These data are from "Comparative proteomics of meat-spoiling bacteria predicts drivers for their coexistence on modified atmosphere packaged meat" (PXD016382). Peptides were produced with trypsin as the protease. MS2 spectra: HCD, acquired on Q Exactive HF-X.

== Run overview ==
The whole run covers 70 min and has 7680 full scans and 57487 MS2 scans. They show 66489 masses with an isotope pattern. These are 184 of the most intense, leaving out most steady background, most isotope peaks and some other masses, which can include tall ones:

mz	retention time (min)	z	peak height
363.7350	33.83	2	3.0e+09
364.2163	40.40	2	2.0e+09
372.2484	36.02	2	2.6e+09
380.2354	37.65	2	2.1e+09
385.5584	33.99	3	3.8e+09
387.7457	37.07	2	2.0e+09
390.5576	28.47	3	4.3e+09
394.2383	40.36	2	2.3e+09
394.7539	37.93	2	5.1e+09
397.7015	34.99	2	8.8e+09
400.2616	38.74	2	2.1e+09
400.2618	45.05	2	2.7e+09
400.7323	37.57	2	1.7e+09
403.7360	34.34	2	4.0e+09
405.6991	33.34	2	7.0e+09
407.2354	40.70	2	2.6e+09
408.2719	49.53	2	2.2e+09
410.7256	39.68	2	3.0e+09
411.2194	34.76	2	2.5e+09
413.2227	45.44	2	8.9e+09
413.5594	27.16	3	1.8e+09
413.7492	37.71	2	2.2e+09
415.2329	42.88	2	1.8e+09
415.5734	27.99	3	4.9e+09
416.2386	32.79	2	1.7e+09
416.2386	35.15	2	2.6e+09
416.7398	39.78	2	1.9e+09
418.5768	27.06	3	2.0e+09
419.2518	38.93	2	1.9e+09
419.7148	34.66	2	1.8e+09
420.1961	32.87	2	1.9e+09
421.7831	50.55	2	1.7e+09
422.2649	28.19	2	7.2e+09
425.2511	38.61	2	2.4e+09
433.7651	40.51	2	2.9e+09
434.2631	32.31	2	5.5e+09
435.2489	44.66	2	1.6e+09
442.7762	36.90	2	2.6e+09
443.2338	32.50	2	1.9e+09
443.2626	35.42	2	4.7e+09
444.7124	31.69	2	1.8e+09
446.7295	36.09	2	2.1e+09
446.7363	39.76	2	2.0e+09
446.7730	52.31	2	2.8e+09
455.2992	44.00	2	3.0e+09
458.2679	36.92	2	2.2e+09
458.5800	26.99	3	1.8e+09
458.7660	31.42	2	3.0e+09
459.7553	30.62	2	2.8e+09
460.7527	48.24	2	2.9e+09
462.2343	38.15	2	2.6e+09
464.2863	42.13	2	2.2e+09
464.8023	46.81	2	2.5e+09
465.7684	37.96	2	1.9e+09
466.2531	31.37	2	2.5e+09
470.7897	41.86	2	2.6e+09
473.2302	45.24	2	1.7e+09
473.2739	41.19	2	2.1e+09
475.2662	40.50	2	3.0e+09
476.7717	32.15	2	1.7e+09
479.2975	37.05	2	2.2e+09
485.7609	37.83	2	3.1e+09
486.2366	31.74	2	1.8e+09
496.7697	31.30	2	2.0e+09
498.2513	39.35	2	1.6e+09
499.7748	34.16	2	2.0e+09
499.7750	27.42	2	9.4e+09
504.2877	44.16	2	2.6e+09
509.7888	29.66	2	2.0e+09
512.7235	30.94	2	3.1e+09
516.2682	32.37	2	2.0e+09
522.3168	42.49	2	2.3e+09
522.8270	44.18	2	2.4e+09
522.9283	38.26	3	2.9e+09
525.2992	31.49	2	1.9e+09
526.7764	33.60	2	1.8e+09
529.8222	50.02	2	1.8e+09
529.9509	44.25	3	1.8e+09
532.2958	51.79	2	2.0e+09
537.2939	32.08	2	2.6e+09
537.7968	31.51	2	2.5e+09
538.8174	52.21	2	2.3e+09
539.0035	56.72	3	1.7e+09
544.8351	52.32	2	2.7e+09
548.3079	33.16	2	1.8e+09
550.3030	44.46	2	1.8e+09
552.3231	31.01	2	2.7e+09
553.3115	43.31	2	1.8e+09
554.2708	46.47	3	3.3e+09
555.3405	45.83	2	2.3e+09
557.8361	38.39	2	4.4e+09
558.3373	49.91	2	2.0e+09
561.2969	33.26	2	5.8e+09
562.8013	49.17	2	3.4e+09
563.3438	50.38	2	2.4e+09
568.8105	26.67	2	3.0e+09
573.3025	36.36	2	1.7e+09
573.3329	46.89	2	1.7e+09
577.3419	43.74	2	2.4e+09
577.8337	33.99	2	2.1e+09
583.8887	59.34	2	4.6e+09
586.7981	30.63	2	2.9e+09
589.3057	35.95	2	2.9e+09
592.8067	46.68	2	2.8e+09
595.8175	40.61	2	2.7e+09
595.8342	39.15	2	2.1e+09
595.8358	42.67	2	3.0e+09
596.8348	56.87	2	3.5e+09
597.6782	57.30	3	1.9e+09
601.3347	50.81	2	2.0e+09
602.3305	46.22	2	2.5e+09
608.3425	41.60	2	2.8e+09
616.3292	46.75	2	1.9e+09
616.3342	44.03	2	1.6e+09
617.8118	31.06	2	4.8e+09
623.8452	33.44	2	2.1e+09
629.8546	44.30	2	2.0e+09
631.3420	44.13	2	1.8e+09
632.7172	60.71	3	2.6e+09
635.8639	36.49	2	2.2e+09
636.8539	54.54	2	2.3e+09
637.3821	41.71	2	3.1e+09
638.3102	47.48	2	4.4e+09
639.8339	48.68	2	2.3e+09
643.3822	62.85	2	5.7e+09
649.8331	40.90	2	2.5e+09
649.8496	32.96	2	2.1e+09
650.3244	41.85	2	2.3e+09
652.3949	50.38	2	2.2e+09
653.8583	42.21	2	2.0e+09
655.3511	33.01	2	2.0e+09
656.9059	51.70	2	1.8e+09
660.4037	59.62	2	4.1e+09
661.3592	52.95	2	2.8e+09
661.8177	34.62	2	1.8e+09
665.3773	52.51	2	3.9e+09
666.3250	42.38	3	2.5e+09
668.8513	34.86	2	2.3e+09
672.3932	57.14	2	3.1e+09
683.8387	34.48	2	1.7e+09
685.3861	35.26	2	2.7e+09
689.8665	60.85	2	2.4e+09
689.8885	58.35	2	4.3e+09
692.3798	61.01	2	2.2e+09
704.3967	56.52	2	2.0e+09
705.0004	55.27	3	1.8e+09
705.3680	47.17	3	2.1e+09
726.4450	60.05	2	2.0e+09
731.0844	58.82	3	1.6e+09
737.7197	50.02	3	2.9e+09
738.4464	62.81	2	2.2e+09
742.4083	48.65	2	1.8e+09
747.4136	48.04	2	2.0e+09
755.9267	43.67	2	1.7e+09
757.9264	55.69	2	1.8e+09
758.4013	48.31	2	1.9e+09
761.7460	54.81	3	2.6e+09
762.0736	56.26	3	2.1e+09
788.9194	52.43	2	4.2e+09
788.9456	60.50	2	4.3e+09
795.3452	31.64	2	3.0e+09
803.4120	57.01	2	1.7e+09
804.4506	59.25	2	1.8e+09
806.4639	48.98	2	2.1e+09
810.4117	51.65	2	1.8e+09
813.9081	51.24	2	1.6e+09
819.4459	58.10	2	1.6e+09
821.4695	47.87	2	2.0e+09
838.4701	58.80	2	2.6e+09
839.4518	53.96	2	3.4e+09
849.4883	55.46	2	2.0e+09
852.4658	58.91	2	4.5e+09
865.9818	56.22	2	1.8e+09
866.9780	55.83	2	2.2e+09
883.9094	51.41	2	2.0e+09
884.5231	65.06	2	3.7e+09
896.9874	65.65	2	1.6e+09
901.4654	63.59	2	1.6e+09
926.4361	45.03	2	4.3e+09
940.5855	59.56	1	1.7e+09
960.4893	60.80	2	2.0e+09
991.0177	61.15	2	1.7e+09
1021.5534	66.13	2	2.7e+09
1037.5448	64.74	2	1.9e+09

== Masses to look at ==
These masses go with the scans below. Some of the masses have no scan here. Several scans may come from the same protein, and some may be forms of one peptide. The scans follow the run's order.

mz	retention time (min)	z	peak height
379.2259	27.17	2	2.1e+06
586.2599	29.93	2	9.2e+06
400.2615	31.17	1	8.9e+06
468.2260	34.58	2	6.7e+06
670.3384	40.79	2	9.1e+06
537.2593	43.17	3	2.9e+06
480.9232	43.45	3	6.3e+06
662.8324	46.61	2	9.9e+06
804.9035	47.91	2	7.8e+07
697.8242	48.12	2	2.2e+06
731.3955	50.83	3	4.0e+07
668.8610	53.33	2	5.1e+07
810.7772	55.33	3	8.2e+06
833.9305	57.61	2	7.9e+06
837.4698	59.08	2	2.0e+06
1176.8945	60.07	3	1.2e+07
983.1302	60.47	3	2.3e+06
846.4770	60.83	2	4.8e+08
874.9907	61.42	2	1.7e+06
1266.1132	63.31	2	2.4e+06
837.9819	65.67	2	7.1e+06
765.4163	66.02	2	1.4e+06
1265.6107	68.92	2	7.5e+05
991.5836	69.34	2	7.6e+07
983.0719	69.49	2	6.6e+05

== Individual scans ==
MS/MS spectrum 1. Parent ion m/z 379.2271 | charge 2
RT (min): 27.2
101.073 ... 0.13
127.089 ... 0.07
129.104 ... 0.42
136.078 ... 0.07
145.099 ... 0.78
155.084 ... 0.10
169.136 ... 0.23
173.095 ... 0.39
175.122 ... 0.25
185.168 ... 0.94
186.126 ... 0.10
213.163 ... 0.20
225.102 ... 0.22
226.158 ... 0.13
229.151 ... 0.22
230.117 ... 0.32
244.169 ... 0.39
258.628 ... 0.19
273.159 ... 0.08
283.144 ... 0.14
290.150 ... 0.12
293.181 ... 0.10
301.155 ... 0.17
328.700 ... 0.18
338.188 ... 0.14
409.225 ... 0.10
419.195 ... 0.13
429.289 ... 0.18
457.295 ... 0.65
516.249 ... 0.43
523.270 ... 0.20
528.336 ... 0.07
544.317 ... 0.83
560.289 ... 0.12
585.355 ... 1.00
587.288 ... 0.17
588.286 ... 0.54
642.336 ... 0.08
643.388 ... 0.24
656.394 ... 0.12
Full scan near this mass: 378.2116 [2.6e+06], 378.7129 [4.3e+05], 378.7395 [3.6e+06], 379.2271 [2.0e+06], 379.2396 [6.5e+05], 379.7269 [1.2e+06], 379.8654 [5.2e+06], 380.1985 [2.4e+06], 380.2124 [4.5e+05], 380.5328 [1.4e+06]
Call: TAGAPGKR
Certainty: 98%
Annotated peaks:
y1 175.122
y4 457.295
y4++ 229.151
y5 528.336
y6 585.355
y6++ 293.181
y7 656.394
y7++ 328.700
b2 173.095
b3 230.117
b4 301.155
b2-H2O 155.084
b4-H2O 283.144
a2 145.099
a4 273.159
internal GK 186.126

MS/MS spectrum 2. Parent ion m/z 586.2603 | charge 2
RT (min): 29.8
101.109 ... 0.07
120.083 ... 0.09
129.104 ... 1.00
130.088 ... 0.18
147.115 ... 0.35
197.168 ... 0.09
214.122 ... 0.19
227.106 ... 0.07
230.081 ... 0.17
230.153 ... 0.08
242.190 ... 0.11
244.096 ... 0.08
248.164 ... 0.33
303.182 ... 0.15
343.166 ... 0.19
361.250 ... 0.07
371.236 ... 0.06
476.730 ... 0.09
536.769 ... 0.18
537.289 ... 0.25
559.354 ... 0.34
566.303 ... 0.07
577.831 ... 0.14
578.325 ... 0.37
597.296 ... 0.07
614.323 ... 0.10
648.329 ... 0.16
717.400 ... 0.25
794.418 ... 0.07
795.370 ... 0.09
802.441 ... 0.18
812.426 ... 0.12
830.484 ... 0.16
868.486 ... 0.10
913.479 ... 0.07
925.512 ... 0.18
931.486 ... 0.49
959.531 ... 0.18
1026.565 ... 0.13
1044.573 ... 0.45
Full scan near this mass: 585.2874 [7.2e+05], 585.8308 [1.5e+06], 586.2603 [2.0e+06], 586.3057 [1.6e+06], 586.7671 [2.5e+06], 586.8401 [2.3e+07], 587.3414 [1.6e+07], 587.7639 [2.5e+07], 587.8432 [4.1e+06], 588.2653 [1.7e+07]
Call: DNFM(ox)TAEEAK
Certainty: 90%
Annotated peaks:
y1 147.115
y6 648.329
y7 795.370
b2 230.081
y1-NH3 130.088
imm. F 120.083

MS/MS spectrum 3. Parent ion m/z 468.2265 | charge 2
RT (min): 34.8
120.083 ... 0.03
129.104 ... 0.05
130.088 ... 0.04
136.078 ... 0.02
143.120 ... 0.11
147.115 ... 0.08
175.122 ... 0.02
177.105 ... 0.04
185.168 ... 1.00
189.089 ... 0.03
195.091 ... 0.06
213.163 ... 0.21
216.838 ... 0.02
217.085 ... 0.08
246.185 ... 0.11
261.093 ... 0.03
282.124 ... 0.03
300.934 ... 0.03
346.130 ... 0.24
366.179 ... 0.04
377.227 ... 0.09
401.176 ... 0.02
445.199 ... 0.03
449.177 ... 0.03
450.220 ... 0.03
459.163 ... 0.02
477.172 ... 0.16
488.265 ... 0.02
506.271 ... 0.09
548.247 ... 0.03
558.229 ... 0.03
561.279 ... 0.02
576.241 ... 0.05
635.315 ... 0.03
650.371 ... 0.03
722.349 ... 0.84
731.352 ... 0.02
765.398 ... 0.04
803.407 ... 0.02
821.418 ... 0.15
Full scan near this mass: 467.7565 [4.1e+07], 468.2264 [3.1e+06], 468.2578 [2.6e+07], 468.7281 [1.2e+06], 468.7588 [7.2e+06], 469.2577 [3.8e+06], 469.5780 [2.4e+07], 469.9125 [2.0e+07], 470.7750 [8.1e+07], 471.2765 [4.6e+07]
Call: none found

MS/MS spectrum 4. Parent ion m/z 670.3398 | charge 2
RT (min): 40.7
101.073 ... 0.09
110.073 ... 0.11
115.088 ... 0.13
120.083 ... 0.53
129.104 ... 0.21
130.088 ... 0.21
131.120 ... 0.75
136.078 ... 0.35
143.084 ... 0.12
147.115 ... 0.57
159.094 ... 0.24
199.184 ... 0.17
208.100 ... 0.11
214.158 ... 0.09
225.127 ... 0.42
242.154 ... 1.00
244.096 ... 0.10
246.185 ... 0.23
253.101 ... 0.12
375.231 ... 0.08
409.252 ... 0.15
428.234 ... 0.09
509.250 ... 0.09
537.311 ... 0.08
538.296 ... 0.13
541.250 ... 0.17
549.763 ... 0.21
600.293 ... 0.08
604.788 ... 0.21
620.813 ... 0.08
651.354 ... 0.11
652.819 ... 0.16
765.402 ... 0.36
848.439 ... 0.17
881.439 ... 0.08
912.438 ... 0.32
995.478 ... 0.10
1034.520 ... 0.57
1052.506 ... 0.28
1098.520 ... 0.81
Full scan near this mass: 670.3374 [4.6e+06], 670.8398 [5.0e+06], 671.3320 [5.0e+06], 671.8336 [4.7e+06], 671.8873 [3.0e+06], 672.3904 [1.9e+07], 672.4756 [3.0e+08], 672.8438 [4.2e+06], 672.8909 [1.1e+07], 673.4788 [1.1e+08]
Call: LQWM(ox)NNQYVK
Certainty: 99%
Annotated peaks:
y1 147.115
y2 246.185
y3 409.252
y4 537.311
y5 651.354
y6 765.402
y7 912.438
y8 1098.520
y8++ 549.763
b2 242.154
b3 428.234
y1-H2O 129.104
y1-NH3 130.088
y7-CH4SO 848.439
y8-CH4SO 1034.520
y8-NH3++ 541.250
b2-NH3 225.127
a2 214.158
imm. Q 101.073
imm. Y 136.078
imm. W 159.094
Further peaks fit a co-eluting peptide: AAFGNDEVYVEK, 2+, precursor 671.33. Ions: b2 143.084, y3 375.231, y4 538.296, y7 881.439, y8 995.478, y9 1052.506

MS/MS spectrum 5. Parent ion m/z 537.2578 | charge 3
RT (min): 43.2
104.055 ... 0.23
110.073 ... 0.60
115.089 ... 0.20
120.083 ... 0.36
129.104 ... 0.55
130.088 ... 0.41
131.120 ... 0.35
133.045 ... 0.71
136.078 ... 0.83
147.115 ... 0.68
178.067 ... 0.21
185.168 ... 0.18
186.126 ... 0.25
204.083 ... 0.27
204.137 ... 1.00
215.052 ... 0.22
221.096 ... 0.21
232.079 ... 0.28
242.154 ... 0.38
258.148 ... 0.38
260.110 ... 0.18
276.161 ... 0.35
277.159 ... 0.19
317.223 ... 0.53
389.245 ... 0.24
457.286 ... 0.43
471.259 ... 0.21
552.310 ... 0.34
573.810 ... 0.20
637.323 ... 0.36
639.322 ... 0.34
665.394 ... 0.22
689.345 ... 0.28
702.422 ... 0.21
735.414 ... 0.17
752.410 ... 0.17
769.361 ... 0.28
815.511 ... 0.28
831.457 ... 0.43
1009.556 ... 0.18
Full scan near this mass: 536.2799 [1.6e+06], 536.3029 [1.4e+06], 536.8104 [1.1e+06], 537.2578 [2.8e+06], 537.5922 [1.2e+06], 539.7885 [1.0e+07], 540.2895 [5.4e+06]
Call: AC(cam)C(cam)AHC(cam)ALIYLEK as its M+1 isotope
Certainty: 99%
Annotated peaks:
y1 147.115
y2 276.161
y3 389.245
y4 552.310
y5 665.394
y8 1009.556
y9++ 573.810
y11++ 689.345
y12++ 769.361
b2 232.079
y1-H2O 129.104
y1-NH3 130.088
y2-H2O 258.148
a2 204.083
imm. H 110.073
imm. C(cam) 133.045
imm. Y 136.078

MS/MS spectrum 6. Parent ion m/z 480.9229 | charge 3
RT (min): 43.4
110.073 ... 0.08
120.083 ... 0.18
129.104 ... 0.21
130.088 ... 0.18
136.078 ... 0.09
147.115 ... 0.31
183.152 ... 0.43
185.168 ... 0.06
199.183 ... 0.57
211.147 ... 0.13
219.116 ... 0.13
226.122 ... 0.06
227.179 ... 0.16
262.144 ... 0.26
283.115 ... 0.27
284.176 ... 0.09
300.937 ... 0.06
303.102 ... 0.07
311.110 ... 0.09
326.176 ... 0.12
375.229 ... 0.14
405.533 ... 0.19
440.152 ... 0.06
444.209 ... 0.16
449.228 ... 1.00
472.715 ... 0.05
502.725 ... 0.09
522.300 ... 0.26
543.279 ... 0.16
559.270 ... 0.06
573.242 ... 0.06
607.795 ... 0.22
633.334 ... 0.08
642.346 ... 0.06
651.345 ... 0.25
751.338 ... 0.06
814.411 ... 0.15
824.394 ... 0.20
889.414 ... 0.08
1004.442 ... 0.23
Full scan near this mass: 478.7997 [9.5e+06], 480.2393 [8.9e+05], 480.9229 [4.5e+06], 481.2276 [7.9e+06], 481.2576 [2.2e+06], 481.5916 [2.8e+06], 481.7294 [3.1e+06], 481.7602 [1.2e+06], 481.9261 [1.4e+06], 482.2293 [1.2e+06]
Call: LLPIDSC(cam)VVC(cam)HK
Certainty: 99%
Annotated peaks:
y1 147.115
y2 284.176
y3 444.209
y4 543.279
y5 642.346
y7 889.414
y8 1004.442
y8++ 502.725
y9++ 559.270
y10++ 607.795
y10+++ 405.533
b2 227.179
y1-H2O 129.104
y1-NH3 130.088
a2 199.183
internal PID 326.176
internal PIDSC(cam) 573.242
imm. H 110.073
Further peaks fit a co-eluting peptide: M(ox)YEFLDK, 2+, precursor 481.23. Ions: y2 262.144, b2 311.110, y3 375.229, b3 440.152, y4 522.300, y5 651.345, y6 814.411

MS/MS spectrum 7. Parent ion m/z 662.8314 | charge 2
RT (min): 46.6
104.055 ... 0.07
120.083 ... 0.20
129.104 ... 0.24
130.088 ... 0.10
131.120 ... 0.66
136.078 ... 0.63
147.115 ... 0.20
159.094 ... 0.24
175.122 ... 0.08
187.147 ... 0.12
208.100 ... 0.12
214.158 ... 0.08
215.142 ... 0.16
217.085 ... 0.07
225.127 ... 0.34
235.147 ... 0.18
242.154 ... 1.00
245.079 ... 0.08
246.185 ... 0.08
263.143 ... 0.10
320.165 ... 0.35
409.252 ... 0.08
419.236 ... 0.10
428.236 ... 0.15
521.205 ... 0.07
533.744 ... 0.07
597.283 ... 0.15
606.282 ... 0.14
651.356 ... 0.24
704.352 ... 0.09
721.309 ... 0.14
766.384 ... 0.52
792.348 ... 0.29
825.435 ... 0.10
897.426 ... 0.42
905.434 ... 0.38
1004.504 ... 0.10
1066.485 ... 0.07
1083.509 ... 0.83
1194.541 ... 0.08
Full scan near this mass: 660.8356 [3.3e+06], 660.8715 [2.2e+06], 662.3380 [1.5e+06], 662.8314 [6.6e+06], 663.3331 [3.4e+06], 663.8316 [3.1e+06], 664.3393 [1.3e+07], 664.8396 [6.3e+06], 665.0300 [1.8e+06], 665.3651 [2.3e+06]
Against scan 4, this peptide measures about 15.02 Da lighter. Shared peaks include that scan's b2, b3, y1, y2, y3 and y5. Moved by the same mass: scan 4's y7 to 897.426, y8 to 1083.509.
Call: LQWMN(deam)NQYVK
Certainty: 95%
Annotated peaks:
y1 147.115
y2 246.185
y3 409.252
y5 651.356
y6 766.384
y7 897.426
y8 1083.509
b2 242.154
b3 428.236
y1-H2O 129.104
y1-NH3 130.088
y8-NH3 1066.485
y8-NH3++ 533.744
y9-NH3 1194.541
b2-NH3 225.127
a2 214.158
internal YV-CO 235.147
internal YV 263.143
internal N(deam)NQY 521.205
imm. M 104.055
imm. Y 136.078
imm. W 159.094

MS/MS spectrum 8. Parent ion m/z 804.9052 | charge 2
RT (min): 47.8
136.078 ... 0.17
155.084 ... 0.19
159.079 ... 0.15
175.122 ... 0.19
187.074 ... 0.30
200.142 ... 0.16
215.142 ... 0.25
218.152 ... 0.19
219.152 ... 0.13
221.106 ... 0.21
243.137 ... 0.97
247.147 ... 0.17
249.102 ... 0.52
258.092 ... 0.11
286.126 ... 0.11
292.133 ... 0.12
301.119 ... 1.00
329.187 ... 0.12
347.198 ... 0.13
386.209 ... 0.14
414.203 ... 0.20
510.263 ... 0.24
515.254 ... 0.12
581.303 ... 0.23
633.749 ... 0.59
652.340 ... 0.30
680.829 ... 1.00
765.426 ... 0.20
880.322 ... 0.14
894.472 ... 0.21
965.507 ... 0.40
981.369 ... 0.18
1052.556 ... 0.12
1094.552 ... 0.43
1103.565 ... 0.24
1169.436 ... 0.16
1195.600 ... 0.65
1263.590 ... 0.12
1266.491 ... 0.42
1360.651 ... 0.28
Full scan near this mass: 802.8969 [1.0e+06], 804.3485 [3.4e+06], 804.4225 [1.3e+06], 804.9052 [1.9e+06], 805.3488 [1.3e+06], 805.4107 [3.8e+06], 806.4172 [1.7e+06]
Call: DANLTEAEIAAYEAK
Certainty: 99%
Annotated peaks:
y2 218.152
y3 347.198
y4 510.263
y5 581.303
y6 652.340
y7 765.426
y8 894.472
y9 965.507
y10 1094.552
y11 1195.600
b2 187.074
b3 301.119
b4 414.203
b5 515.254
y2-H2O 200.142
y3-H2O 329.187
a2 159.079
a4 386.209
internal LT 215.142
internal EI 243.137
imm. Y 136.078

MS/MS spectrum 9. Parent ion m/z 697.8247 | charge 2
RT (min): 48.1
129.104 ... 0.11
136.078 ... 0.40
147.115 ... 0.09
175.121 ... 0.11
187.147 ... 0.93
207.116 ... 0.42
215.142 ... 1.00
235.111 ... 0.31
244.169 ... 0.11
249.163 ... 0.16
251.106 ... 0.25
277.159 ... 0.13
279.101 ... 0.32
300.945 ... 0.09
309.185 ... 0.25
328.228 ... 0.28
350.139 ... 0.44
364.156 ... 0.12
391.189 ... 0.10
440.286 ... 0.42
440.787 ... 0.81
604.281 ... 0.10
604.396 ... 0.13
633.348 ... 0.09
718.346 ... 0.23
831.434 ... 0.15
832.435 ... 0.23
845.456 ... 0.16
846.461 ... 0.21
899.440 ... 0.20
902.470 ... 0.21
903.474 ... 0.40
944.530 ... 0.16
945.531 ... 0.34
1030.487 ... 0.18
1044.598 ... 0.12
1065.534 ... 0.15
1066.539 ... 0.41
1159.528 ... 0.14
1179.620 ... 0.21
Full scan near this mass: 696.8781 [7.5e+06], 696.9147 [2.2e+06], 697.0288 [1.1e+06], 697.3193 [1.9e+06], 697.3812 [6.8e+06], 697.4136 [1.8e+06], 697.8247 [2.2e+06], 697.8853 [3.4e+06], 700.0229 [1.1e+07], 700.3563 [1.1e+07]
Call: AYEMSEMTLYR as its M+1 isotope
Certainty: 75%
Annotated peaks:
y1 175.121
y7 899.440
y8 1030.487
y9 1159.528
b2 235.111
b3 364.156
a2 207.116
imm. Y 136.078

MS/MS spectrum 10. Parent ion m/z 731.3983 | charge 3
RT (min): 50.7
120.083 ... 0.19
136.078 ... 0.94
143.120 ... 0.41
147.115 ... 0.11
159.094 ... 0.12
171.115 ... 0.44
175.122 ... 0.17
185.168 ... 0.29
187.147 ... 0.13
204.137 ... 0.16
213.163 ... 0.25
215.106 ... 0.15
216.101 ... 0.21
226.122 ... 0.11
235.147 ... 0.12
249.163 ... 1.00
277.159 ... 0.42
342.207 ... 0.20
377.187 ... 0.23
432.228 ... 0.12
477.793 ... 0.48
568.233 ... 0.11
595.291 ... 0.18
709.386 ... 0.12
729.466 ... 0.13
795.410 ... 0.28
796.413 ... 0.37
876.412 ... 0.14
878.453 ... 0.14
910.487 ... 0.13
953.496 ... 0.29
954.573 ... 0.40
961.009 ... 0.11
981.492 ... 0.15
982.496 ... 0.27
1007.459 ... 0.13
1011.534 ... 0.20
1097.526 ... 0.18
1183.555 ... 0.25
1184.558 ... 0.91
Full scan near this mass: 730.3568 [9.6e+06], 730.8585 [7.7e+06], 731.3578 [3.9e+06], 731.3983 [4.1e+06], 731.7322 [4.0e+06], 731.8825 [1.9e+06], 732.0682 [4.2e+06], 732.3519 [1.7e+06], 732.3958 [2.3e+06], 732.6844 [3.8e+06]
Call: VATTGQM(ox)HGPELPQAIEVLGK
Certainty: 90%
Annotated peaks:
y1 147.115
y2 204.137
y7 729.466
y9 954.573
y9++ 477.793
y17++ 910.487
y18++ 961.009
y19++ 1011.534
b2 171.115
a2 143.120
internal IEV 342.207
Further peaks fit a co-eluting peptide: YLSDWSLYQER, 2+, precursor 730.36. Ions: y1 175.122, b2 277.159, y3 432.228, y4 595.291, y6 795.410, y7 981.492, y9 1183.555

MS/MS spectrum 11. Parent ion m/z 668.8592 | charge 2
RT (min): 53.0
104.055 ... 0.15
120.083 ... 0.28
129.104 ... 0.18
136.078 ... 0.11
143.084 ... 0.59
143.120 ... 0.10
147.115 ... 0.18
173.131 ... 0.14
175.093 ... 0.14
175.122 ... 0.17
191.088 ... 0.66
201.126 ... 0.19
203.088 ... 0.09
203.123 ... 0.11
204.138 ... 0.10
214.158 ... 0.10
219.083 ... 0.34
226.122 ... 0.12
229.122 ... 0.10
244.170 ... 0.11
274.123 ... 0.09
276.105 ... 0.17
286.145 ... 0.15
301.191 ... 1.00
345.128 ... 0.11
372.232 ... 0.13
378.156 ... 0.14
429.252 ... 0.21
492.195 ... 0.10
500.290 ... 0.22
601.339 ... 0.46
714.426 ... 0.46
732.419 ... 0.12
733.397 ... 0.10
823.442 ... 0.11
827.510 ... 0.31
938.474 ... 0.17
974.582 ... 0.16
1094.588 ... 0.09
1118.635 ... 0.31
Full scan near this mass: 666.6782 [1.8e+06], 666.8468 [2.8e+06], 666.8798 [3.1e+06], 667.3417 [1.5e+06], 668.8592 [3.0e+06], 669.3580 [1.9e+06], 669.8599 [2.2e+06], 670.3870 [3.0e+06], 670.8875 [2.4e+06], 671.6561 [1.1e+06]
Call: SMGSFLLTAGAPGK
Certainty: 99%
Annotated peaks:
y1 147.115
y2 204.138
y3 301.191
y4 372.232
y5 429.252
y6 500.290
y7 601.339
y8 714.426
y9 827.510
y10 974.582
y12 1118.635
b2 219.083
b3 276.105
y1-H2O 129.104
b4-H2O 345.128
b5-H2O 492.195
a2 191.088
internal GAP 226.122
imm. M 104.055
imm. F 120.083

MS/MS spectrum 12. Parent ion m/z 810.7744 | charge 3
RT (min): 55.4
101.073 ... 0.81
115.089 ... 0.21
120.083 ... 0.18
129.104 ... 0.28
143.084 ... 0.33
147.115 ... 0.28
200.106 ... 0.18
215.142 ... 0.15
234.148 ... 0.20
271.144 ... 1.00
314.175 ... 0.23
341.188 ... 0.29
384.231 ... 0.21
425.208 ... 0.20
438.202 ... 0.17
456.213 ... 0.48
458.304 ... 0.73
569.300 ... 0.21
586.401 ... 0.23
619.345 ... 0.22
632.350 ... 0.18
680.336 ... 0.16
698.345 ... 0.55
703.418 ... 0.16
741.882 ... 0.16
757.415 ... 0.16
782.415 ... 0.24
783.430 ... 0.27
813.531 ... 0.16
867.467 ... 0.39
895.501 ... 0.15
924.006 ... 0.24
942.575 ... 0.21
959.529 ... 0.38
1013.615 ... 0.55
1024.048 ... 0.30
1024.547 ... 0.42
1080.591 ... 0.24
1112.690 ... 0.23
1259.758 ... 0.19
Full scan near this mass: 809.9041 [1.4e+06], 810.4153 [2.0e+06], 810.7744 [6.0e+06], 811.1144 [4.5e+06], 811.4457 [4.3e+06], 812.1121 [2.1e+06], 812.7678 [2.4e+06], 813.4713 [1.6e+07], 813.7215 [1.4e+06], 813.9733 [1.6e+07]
Call: AAQLEALTDEEFVAENIKPTIK
Certainty: 99%
Annotated peaks:
y1 147.115
y4 458.304
y5 586.401
y7 813.531
y8 942.575
y9 1013.615
y10 1112.690
y11 1259.758
y15++ 867.467
y16++ 924.006
y17++ 959.529
y18++ 1024.048
y19++ 1080.591
b2 143.084
b3 271.144
b4 384.231
y1-H2O 129.104
a2 115.089
internal AQ 200.106
internal LT 215.142
internal LEA 314.175
imm. Q 101.073
imm. F 120.083
y18++ 13C 1024.547

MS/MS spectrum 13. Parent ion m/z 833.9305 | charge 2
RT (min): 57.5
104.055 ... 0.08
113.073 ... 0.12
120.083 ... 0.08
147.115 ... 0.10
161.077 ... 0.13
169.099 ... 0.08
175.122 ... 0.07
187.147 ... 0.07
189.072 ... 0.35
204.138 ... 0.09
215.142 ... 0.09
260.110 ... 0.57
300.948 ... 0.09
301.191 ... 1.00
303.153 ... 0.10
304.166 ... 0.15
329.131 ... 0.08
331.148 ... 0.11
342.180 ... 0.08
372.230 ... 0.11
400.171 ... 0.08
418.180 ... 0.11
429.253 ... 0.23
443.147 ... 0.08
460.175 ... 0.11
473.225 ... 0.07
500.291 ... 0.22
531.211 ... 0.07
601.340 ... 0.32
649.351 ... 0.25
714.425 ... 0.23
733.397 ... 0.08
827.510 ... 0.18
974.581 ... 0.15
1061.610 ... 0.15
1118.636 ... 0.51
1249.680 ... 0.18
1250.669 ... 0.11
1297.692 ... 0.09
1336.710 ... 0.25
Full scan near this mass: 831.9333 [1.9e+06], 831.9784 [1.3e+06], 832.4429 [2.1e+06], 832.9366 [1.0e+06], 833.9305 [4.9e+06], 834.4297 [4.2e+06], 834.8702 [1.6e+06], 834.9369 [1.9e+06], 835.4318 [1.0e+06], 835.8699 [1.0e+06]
Compared with scan 11, the neutral mass is about 330.14 Da heavier. The peaks in common include scan 11's y4, y5, y6, y7, y8, y9, y10 and y12.
Call: GMAASMGSFLLTAGAPGK
Certainty: 99%
Annotated peaks:
y1 147.115
y2 204.138
y3 301.191
y4 372.230
y5 429.253
y6 500.291
y7 601.340
y8 714.425
y9 827.510
y10 974.581
y11 1061.610
y12 1118.636
y13 1249.680
y14 1336.710
b2 189.072
b3 260.110
b4 331.148
b5 418.180
b5-H2O 400.171
b6-H2O 531.211
a2 161.077
a4 303.153
internal AP 169.099
internal LT-CO 187.147
internal LT 215.142
imm. M 104.055
imm. F 120.083

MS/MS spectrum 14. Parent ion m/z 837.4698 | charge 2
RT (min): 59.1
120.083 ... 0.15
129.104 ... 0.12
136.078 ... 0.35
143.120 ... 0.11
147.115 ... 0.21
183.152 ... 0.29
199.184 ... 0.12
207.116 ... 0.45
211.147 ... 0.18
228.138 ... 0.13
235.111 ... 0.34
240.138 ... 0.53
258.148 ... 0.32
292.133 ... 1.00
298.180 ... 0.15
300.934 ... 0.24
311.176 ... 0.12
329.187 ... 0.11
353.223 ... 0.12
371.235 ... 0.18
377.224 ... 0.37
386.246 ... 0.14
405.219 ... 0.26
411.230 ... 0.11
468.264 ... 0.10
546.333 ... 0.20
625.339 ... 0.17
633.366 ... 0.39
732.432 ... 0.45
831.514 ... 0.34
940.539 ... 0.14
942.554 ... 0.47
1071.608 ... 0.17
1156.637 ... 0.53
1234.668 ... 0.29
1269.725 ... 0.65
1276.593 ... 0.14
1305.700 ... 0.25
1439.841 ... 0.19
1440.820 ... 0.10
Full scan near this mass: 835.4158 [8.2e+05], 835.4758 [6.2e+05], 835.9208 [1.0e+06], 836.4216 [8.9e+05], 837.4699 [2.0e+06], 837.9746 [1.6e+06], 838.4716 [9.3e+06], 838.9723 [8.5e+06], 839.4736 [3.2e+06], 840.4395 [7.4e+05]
Call: AYGLID(-h2o)DIVVSSQALK
Certainty: 45%
Not ruled out: AYGLIDD(-h2o)IVVSSQALK, 45%
Annotated peaks under the best match:
y1 147.115
y5 546.333
y6 633.366
y7 732.432
y11 1156.637
y12 1269.725
y14 1439.841
b2 235.111
b3 292.133
b4 405.219
y1-H2O 129.104
a2 207.116
a4 377.224
imm. Y 136.078

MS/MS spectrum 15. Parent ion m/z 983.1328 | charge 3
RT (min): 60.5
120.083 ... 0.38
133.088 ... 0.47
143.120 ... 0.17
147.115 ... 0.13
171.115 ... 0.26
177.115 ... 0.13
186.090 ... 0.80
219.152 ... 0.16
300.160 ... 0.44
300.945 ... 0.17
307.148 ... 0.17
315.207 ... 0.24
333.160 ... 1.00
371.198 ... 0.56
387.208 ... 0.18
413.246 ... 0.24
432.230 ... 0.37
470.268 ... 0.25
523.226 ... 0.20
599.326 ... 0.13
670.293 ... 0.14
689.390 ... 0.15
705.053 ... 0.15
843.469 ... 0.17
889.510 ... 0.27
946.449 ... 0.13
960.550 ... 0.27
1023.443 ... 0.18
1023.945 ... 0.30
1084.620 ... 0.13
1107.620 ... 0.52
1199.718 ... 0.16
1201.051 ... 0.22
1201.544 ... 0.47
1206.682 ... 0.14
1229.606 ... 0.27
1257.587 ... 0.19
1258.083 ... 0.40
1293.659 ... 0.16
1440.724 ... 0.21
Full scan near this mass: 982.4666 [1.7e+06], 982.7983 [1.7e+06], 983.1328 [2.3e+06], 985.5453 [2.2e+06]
Call: ANFVIGANLPHFC(cam)C(cam)DPSVYLFSEC(cam)K as its M+2 isotope
Certainty: 45%
Not ruled out: ANFVIGAN(deam)LPHFC(cam)C(cam)DPSVYLFSEC(cam)K as its M+1 isotope, 45%
Annotated peaks under the best match:
y1 147.115
y2 307.148
y4 523.226
y5 670.293
y7 946.449
y10 1229.606
y16++ 1023.443
y20++ 1201.051
y21++ 1257.587
b2 186.090
b3 333.160
b4 432.230
imm. F 120.083
y16++ 13C 1023.945
y20++ 13C 1201.544
y21++ 13C 1258.083

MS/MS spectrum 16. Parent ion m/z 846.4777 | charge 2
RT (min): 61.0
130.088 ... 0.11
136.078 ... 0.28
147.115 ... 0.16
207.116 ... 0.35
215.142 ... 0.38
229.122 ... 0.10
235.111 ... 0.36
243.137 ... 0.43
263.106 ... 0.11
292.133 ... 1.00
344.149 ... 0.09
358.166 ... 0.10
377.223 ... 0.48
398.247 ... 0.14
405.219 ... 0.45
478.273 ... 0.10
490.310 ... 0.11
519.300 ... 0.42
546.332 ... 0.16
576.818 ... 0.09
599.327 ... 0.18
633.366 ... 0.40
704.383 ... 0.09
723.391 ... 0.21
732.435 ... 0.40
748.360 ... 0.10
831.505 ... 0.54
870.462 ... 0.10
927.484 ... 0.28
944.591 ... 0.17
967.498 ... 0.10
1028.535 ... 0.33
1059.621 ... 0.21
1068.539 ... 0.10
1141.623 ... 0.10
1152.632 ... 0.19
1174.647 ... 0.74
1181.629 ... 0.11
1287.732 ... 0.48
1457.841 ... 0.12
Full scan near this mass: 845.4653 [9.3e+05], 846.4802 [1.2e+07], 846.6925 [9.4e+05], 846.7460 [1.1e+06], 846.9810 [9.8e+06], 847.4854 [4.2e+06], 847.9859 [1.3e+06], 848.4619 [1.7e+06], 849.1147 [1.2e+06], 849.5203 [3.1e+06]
Call: AYGLIDDIVVSSQALK
Certainty: 99%
Annotated peaks:
y1 147.115
y5 546.332
y6 633.366
y7 732.435
y8 831.505
y9 944.591
y10 1059.621
y11 1174.647
y12 1287.732
y14 1457.841
b2 235.111
b3 292.133
b4 405.219
b7 748.360
y1-NH3 130.088
a2 207.116
a4 377.223
internal ID 229.122
internal IDD 344.149
imm. Y 136.078

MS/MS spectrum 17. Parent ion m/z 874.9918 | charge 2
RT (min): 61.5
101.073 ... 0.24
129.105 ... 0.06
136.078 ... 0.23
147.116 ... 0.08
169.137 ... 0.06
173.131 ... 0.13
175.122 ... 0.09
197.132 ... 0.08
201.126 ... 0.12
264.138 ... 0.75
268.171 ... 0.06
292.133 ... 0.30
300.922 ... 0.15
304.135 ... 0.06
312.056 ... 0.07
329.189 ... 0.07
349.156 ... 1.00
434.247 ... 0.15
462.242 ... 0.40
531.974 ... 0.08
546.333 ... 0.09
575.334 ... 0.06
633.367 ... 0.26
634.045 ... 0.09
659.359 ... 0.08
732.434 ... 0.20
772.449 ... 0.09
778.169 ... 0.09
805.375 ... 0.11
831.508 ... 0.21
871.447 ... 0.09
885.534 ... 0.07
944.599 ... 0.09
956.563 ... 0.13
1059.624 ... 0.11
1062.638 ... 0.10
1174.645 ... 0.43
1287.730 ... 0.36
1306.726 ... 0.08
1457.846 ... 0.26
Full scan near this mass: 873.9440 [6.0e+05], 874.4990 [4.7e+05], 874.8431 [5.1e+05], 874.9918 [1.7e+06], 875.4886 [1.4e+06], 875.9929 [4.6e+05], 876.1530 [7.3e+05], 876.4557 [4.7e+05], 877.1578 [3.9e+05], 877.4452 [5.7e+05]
Against scan 16, the neutral mass is about 57.03 Da heavier. The peaks in common include scan 16's y6, y7, y8, y9, y10, y11, y12 and y14. Shifted by that mass: that scan's b2 to 292.133, b3 to 349.156, b4 to 462.242, b7 to 805.375.
Call: (cam)-AYGLIDDIVVSSQALK
Certainty: 70%
Annotated peaks:
y1 147.116
y5 546.333
y6 633.367
y7 732.434
y8 831.508
y9 944.599
y10 1059.624
y11 1174.645
y12 1287.730
y14 1457.846
b2 292.133
b3 349.156
b4 462.242
b5 575.334
b7 805.375
y1-H2O 129.105
a1 101.073
a2 264.138
a4 434.247
imm. Y 136.078

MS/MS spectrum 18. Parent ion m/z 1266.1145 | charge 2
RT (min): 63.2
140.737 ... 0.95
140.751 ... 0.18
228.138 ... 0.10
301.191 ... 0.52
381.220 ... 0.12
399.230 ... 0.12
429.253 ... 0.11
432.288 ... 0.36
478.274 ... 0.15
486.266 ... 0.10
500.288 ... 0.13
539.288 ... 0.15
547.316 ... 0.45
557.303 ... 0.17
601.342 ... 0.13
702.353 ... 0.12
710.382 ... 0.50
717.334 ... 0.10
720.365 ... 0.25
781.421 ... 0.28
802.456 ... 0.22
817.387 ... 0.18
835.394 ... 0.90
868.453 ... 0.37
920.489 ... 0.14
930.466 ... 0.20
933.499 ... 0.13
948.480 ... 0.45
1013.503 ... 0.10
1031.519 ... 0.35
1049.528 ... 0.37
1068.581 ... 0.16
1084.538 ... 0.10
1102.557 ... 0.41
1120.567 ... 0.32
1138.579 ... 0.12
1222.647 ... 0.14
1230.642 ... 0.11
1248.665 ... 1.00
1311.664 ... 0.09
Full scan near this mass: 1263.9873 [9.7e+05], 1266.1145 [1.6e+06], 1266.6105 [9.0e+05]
Call: ADVQTMAMGM(ox)AASMGSFLLTAGAPGK as its M+1 isotope
Certainty: 25%
Not ruled out: ADVQTMAMGMAASM(ox)GSFLLTAGAPGK as its M+1 isotope, 20%; ADVQTMAM(ox)GMAASMGSFLLTAGAPGK as its M+1 isotope, 15%
Annotated peaks under the best match:
y3 301.191
y5 429.253
y6 500.288
y7 601.342
b7 717.334

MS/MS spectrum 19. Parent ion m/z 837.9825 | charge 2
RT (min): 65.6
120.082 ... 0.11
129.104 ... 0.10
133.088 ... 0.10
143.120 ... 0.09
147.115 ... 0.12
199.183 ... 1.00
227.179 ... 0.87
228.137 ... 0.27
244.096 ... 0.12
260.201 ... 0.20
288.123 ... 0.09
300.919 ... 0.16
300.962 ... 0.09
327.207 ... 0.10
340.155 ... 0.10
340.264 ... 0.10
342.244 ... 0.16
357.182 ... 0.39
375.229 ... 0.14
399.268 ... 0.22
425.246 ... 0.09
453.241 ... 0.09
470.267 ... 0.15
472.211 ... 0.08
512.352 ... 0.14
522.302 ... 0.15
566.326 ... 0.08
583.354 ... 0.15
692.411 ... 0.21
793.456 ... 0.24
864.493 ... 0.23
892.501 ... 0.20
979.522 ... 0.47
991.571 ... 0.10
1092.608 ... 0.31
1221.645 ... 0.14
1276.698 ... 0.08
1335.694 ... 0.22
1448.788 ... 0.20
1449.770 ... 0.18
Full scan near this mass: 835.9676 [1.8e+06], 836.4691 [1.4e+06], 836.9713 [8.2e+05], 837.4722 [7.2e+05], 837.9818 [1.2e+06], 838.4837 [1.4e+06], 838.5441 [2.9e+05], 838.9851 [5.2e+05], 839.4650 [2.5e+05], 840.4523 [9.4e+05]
Call: LILNELDATGLFDLK
Certainty: 99%
Annotated peaks:
y1 147.115
y2 260.201
y3 375.229
y4 522.302
y6 692.411
y7 793.456
y8 864.493
y9 979.522
y10 1092.608
y11 1221.645
y12 1335.694
y13 1448.788
b2 227.179
b3 340.264
b5 583.354
y1-H2O 129.104
b5-NH3 566.326
a2 199.183
internal LN 228.137
internal NE 244.096
internal DAT 288.123
internal LNE 357.182
internal ILNE 470.267
internal NELD 472.211
imm. F 120.082

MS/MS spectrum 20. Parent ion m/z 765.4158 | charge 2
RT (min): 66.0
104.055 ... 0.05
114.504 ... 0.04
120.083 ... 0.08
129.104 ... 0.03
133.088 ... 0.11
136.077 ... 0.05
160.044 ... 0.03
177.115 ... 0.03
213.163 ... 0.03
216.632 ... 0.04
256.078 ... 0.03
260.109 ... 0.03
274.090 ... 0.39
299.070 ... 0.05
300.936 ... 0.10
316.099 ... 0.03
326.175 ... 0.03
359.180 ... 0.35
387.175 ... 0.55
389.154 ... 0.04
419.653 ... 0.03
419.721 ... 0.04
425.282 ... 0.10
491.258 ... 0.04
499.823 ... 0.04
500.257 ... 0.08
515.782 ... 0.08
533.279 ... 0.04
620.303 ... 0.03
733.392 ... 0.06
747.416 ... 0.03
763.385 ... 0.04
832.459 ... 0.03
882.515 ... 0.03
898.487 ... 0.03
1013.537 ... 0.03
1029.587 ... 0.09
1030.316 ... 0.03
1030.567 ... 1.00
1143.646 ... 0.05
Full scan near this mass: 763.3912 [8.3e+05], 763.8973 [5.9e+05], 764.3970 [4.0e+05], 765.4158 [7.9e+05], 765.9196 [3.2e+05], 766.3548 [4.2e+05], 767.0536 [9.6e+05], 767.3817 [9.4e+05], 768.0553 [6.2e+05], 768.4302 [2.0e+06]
Call: (fo)-MNLIPTVIEQTSR
Certainty: 90%
Annotated peaks:
y4 491.258
y5 620.303
y6 733.392
y7 832.459
y9 1030.567
y9++ 515.782
y10 1143.646
b1 160.044
b2 274.090
b3 387.175
b4 500.257
y9-NH3 1013.537
b2-H2O 256.078
a3 359.180
internal VI 213.163
internal LIPT 425.282
imm. M 104.055

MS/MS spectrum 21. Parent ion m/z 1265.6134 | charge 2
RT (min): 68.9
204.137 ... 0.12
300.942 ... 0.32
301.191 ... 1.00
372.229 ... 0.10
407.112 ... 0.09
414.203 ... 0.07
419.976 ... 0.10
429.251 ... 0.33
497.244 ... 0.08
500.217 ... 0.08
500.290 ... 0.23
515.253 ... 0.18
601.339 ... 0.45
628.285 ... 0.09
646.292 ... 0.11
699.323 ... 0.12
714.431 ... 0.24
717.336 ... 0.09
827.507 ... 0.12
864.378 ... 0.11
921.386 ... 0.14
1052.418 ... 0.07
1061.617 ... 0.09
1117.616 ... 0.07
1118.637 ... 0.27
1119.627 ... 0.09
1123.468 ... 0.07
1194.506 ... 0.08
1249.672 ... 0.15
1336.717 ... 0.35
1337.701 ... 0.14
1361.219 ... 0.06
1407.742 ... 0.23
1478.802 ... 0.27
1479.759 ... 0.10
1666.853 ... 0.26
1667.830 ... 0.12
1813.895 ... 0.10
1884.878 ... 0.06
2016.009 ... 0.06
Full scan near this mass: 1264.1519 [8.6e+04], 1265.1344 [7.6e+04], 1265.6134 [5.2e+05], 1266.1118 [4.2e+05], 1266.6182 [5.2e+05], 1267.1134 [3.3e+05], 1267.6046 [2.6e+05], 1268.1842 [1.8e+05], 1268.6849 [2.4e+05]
Relative to scan 13, this peptide measures about 863.37 Da heavier. Shared peaks include scan 13's y6, y7, y8, y9, y11, y12, y13 and y14. Shifted by that mass: scan 13's b2 to 1052.418 (b10 here), b3 to 1123.468 (b11 here), b4 to 1194.506 (b12 here).
Call: ADVQTMAM(ox)GMAASMGSFLLTAGAPGK
Certainty: 99%
Annotated peaks:
y2 204.137
y3 301.191
y4 372.229
y5 429.251
y6 500.290
y7 601.339
y8 714.431
y9 827.507
y11 1061.617
y12 1118.637
y13 1249.672
y14 1336.717
y15 1407.742
y16 1478.802
y18 1666.853
y19 1813.895
y21 2016.009
b4 414.203
b5 515.253
b6 646.292
b7 717.336
b8 864.378
b9 921.386
b10 1052.418
b11 1123.468
b12 1194.506
b5-H2O 497.244
b6-H2O 628.285
b7-H2O 699.323

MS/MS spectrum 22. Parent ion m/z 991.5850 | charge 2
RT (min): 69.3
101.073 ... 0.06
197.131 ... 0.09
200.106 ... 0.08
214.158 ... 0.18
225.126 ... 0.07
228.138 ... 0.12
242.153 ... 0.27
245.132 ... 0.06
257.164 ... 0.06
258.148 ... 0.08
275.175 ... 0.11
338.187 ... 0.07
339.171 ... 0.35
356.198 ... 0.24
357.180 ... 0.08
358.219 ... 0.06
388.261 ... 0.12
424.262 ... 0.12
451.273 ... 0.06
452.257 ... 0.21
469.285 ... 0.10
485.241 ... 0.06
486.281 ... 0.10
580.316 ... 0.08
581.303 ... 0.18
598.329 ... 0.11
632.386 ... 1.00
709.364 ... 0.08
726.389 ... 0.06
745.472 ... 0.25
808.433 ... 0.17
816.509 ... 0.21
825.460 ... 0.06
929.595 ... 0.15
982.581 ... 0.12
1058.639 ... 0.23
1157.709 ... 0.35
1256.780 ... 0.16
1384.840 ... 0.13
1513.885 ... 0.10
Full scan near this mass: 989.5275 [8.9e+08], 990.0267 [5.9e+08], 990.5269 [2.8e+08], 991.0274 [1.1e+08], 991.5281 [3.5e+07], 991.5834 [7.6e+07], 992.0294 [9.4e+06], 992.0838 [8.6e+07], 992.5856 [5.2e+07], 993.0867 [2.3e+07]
Call: QLNLEQVVELALPFLQK
Certainty: 99%
Annotated peaks:
y2 275.175
y3 388.261
y5 632.386
y6 745.472
y7 816.509
y8 929.595
y9 1058.639
y10 1157.709
y11 1256.780
y12 1384.840
y13 1513.885
b2 242.153
b3 356.198
b4 469.285
b5 598.329
b6 726.389
b7 825.460
y2-H2O 257.164
y2-NH3 258.148
b2-NH3 225.126
b3-H2O 338.187
b3-NH3 339.171
b4-H2O 451.273
b4-NH3 452.257
b5-H2O 580.316
b5-NH3 581.303
b6-NH3 709.364
b7-NH3 808.433
a1 101.073
a2 214.158
parent-H2O++ 982.581
internal LN 228.138
internal PF 245.132
internal NLE 357.180
internal LPF 358.219
internal NLEQ 485.241
internal PFLQ 486.281

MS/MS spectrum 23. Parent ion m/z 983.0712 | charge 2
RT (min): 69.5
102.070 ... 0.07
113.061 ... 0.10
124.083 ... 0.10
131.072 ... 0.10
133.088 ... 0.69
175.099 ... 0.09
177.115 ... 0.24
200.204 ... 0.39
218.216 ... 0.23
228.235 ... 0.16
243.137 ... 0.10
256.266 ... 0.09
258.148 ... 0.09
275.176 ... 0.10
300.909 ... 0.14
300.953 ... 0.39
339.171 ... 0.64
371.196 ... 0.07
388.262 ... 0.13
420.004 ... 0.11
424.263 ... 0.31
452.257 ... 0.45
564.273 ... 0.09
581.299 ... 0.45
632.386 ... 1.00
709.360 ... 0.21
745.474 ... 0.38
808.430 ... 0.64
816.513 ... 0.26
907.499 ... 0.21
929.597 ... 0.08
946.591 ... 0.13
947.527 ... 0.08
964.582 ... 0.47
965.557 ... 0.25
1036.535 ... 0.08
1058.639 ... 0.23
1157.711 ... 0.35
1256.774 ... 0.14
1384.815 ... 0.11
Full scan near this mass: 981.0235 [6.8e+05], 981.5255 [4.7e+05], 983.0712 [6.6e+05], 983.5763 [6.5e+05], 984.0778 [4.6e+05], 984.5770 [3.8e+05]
Compared with scan 22, the neutral mass is about 17.03 Da lighter. The peaks in common include that scan's y3, y5, y6, y7, y8, y9, y10 and y11. Moved by the same mass: scan 22's b3 to 339.171, b4 to 452.257, b5 to 581.299, b6 to 709.360, b7 to 808.430.
Call: (pyro)-QLNLEQVVELALPFLQK
Certainty: 99%
Annotated peaks:
y2 275.176
y3 388.262
y5 632.386
y6 745.474
y7 816.513
y8 929.597
y9 1058.639
y10 1157.711
y11 1256.774
b3 339.171
b4 452.257
b5 581.299
b6 709.360
b7 808.430
b8 907.499
b9 1036.535
y2-NH3 258.148
b5-NH3 564.273
a4 424.263
internal LE 243.137
internal LEQ 371.196

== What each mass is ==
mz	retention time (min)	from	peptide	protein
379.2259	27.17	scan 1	TAGAPGKR	clpP
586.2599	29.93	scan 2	DNFM(ox)TAEEAK	clpP
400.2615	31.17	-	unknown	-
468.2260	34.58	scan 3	unknown	-
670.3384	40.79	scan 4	LQWM(ox)NNQYVK	gltX
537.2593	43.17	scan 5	AC(cam)C(cam)AHC(cam)ALIYLEK as its M+1 isotope	DeoR/GlpR transcriptional regulator (A0A1D2K4F0)
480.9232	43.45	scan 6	LLPIDSC(cam)VVC(cam)HK	DeoR/GlpR transcriptional regulator (A0A1D2K4F0)
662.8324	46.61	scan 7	LQWMN(deam)NQYVK	gltX
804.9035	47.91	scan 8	DANLTEAEIAAYEAK	gltX
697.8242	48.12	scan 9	AYEMSEMTLYR as its M+1 isotope (uncertain)	DeoR/GlpR transcriptional regulator (A0A1D2K4F0), if the peptide is right
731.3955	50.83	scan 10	VATTGQM(ox)HGPELPQAIEVLGK	gltX
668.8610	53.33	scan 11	SMGSFLLTAGAPGK	clpP
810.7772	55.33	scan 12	AAQLEALTDEEFVAENIKPTIK	gltX
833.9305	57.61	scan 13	GMAASMGSFLLTAGAPGK	clpP
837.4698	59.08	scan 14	AYGLID(-h2o)DIVVSSQALK (site uncertain)	clpP
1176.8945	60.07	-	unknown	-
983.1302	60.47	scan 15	ANFVIGANLPHFC(cam)C(cam)DPSVYLFSEC(cam)K as its M+2 isotope (uncertain)	DeoR/GlpR transcriptional regulator (A0A1D2K4F0)
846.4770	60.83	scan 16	AYGLIDDIVVSSQALK	clpP
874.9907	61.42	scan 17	(cam)-AYGLIDDIVVSSQALK (uncertain)	clpP, if the peptide is right
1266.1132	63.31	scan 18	ADVQTMAMGM(ox)AASMGSFLLTAGAPGK as its M+1 isotope (only a guess)	clpP, if the peptide is right
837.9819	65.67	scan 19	LILNELDATGLFDLK	DeoR/GlpR transcriptional regulator (A0A1D2K4F0)
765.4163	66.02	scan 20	(fo)-MNLIPTVIEQTSR	clpP
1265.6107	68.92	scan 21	ADVQTMAM(ox)GMAASMGSFLLTAGAPGK	clpP
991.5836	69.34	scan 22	QLNLEQVVELALPFLQK	gltX
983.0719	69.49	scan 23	(pyro)-QLNLEQVVELALPFLQK	gltX

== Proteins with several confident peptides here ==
- Scans 1, 2, 11, 13, 14, 16, 20 and 21: 7 peptides of ATP-dependent Clp protease proteolytic subunit (clpP, A0A1D2LGV8). These scans cover residues 1-13, 86-112 and 172-197 of its 197 residues. Scans 17 and 18 may belong here too.
- Scans 4, 7, 8, 10, 12, 22 and 23: 5 peptides of Glutamate--tRNA ligase (gltX, A0A1D2LJ95). These scans cover residues 138-152, 324-350, 418-439 and 458-478 of its 489 residues.
- Scans 5, 6, 15 and 19: 4 peptides of DeoR/GlpR transcriptional regulator (CNY62_04045, A0A1D2K4F0). These scans cover residues 9-23, 58-69, 90-102 and 126-150 of its 185 residues. Scan 9 may belong here too.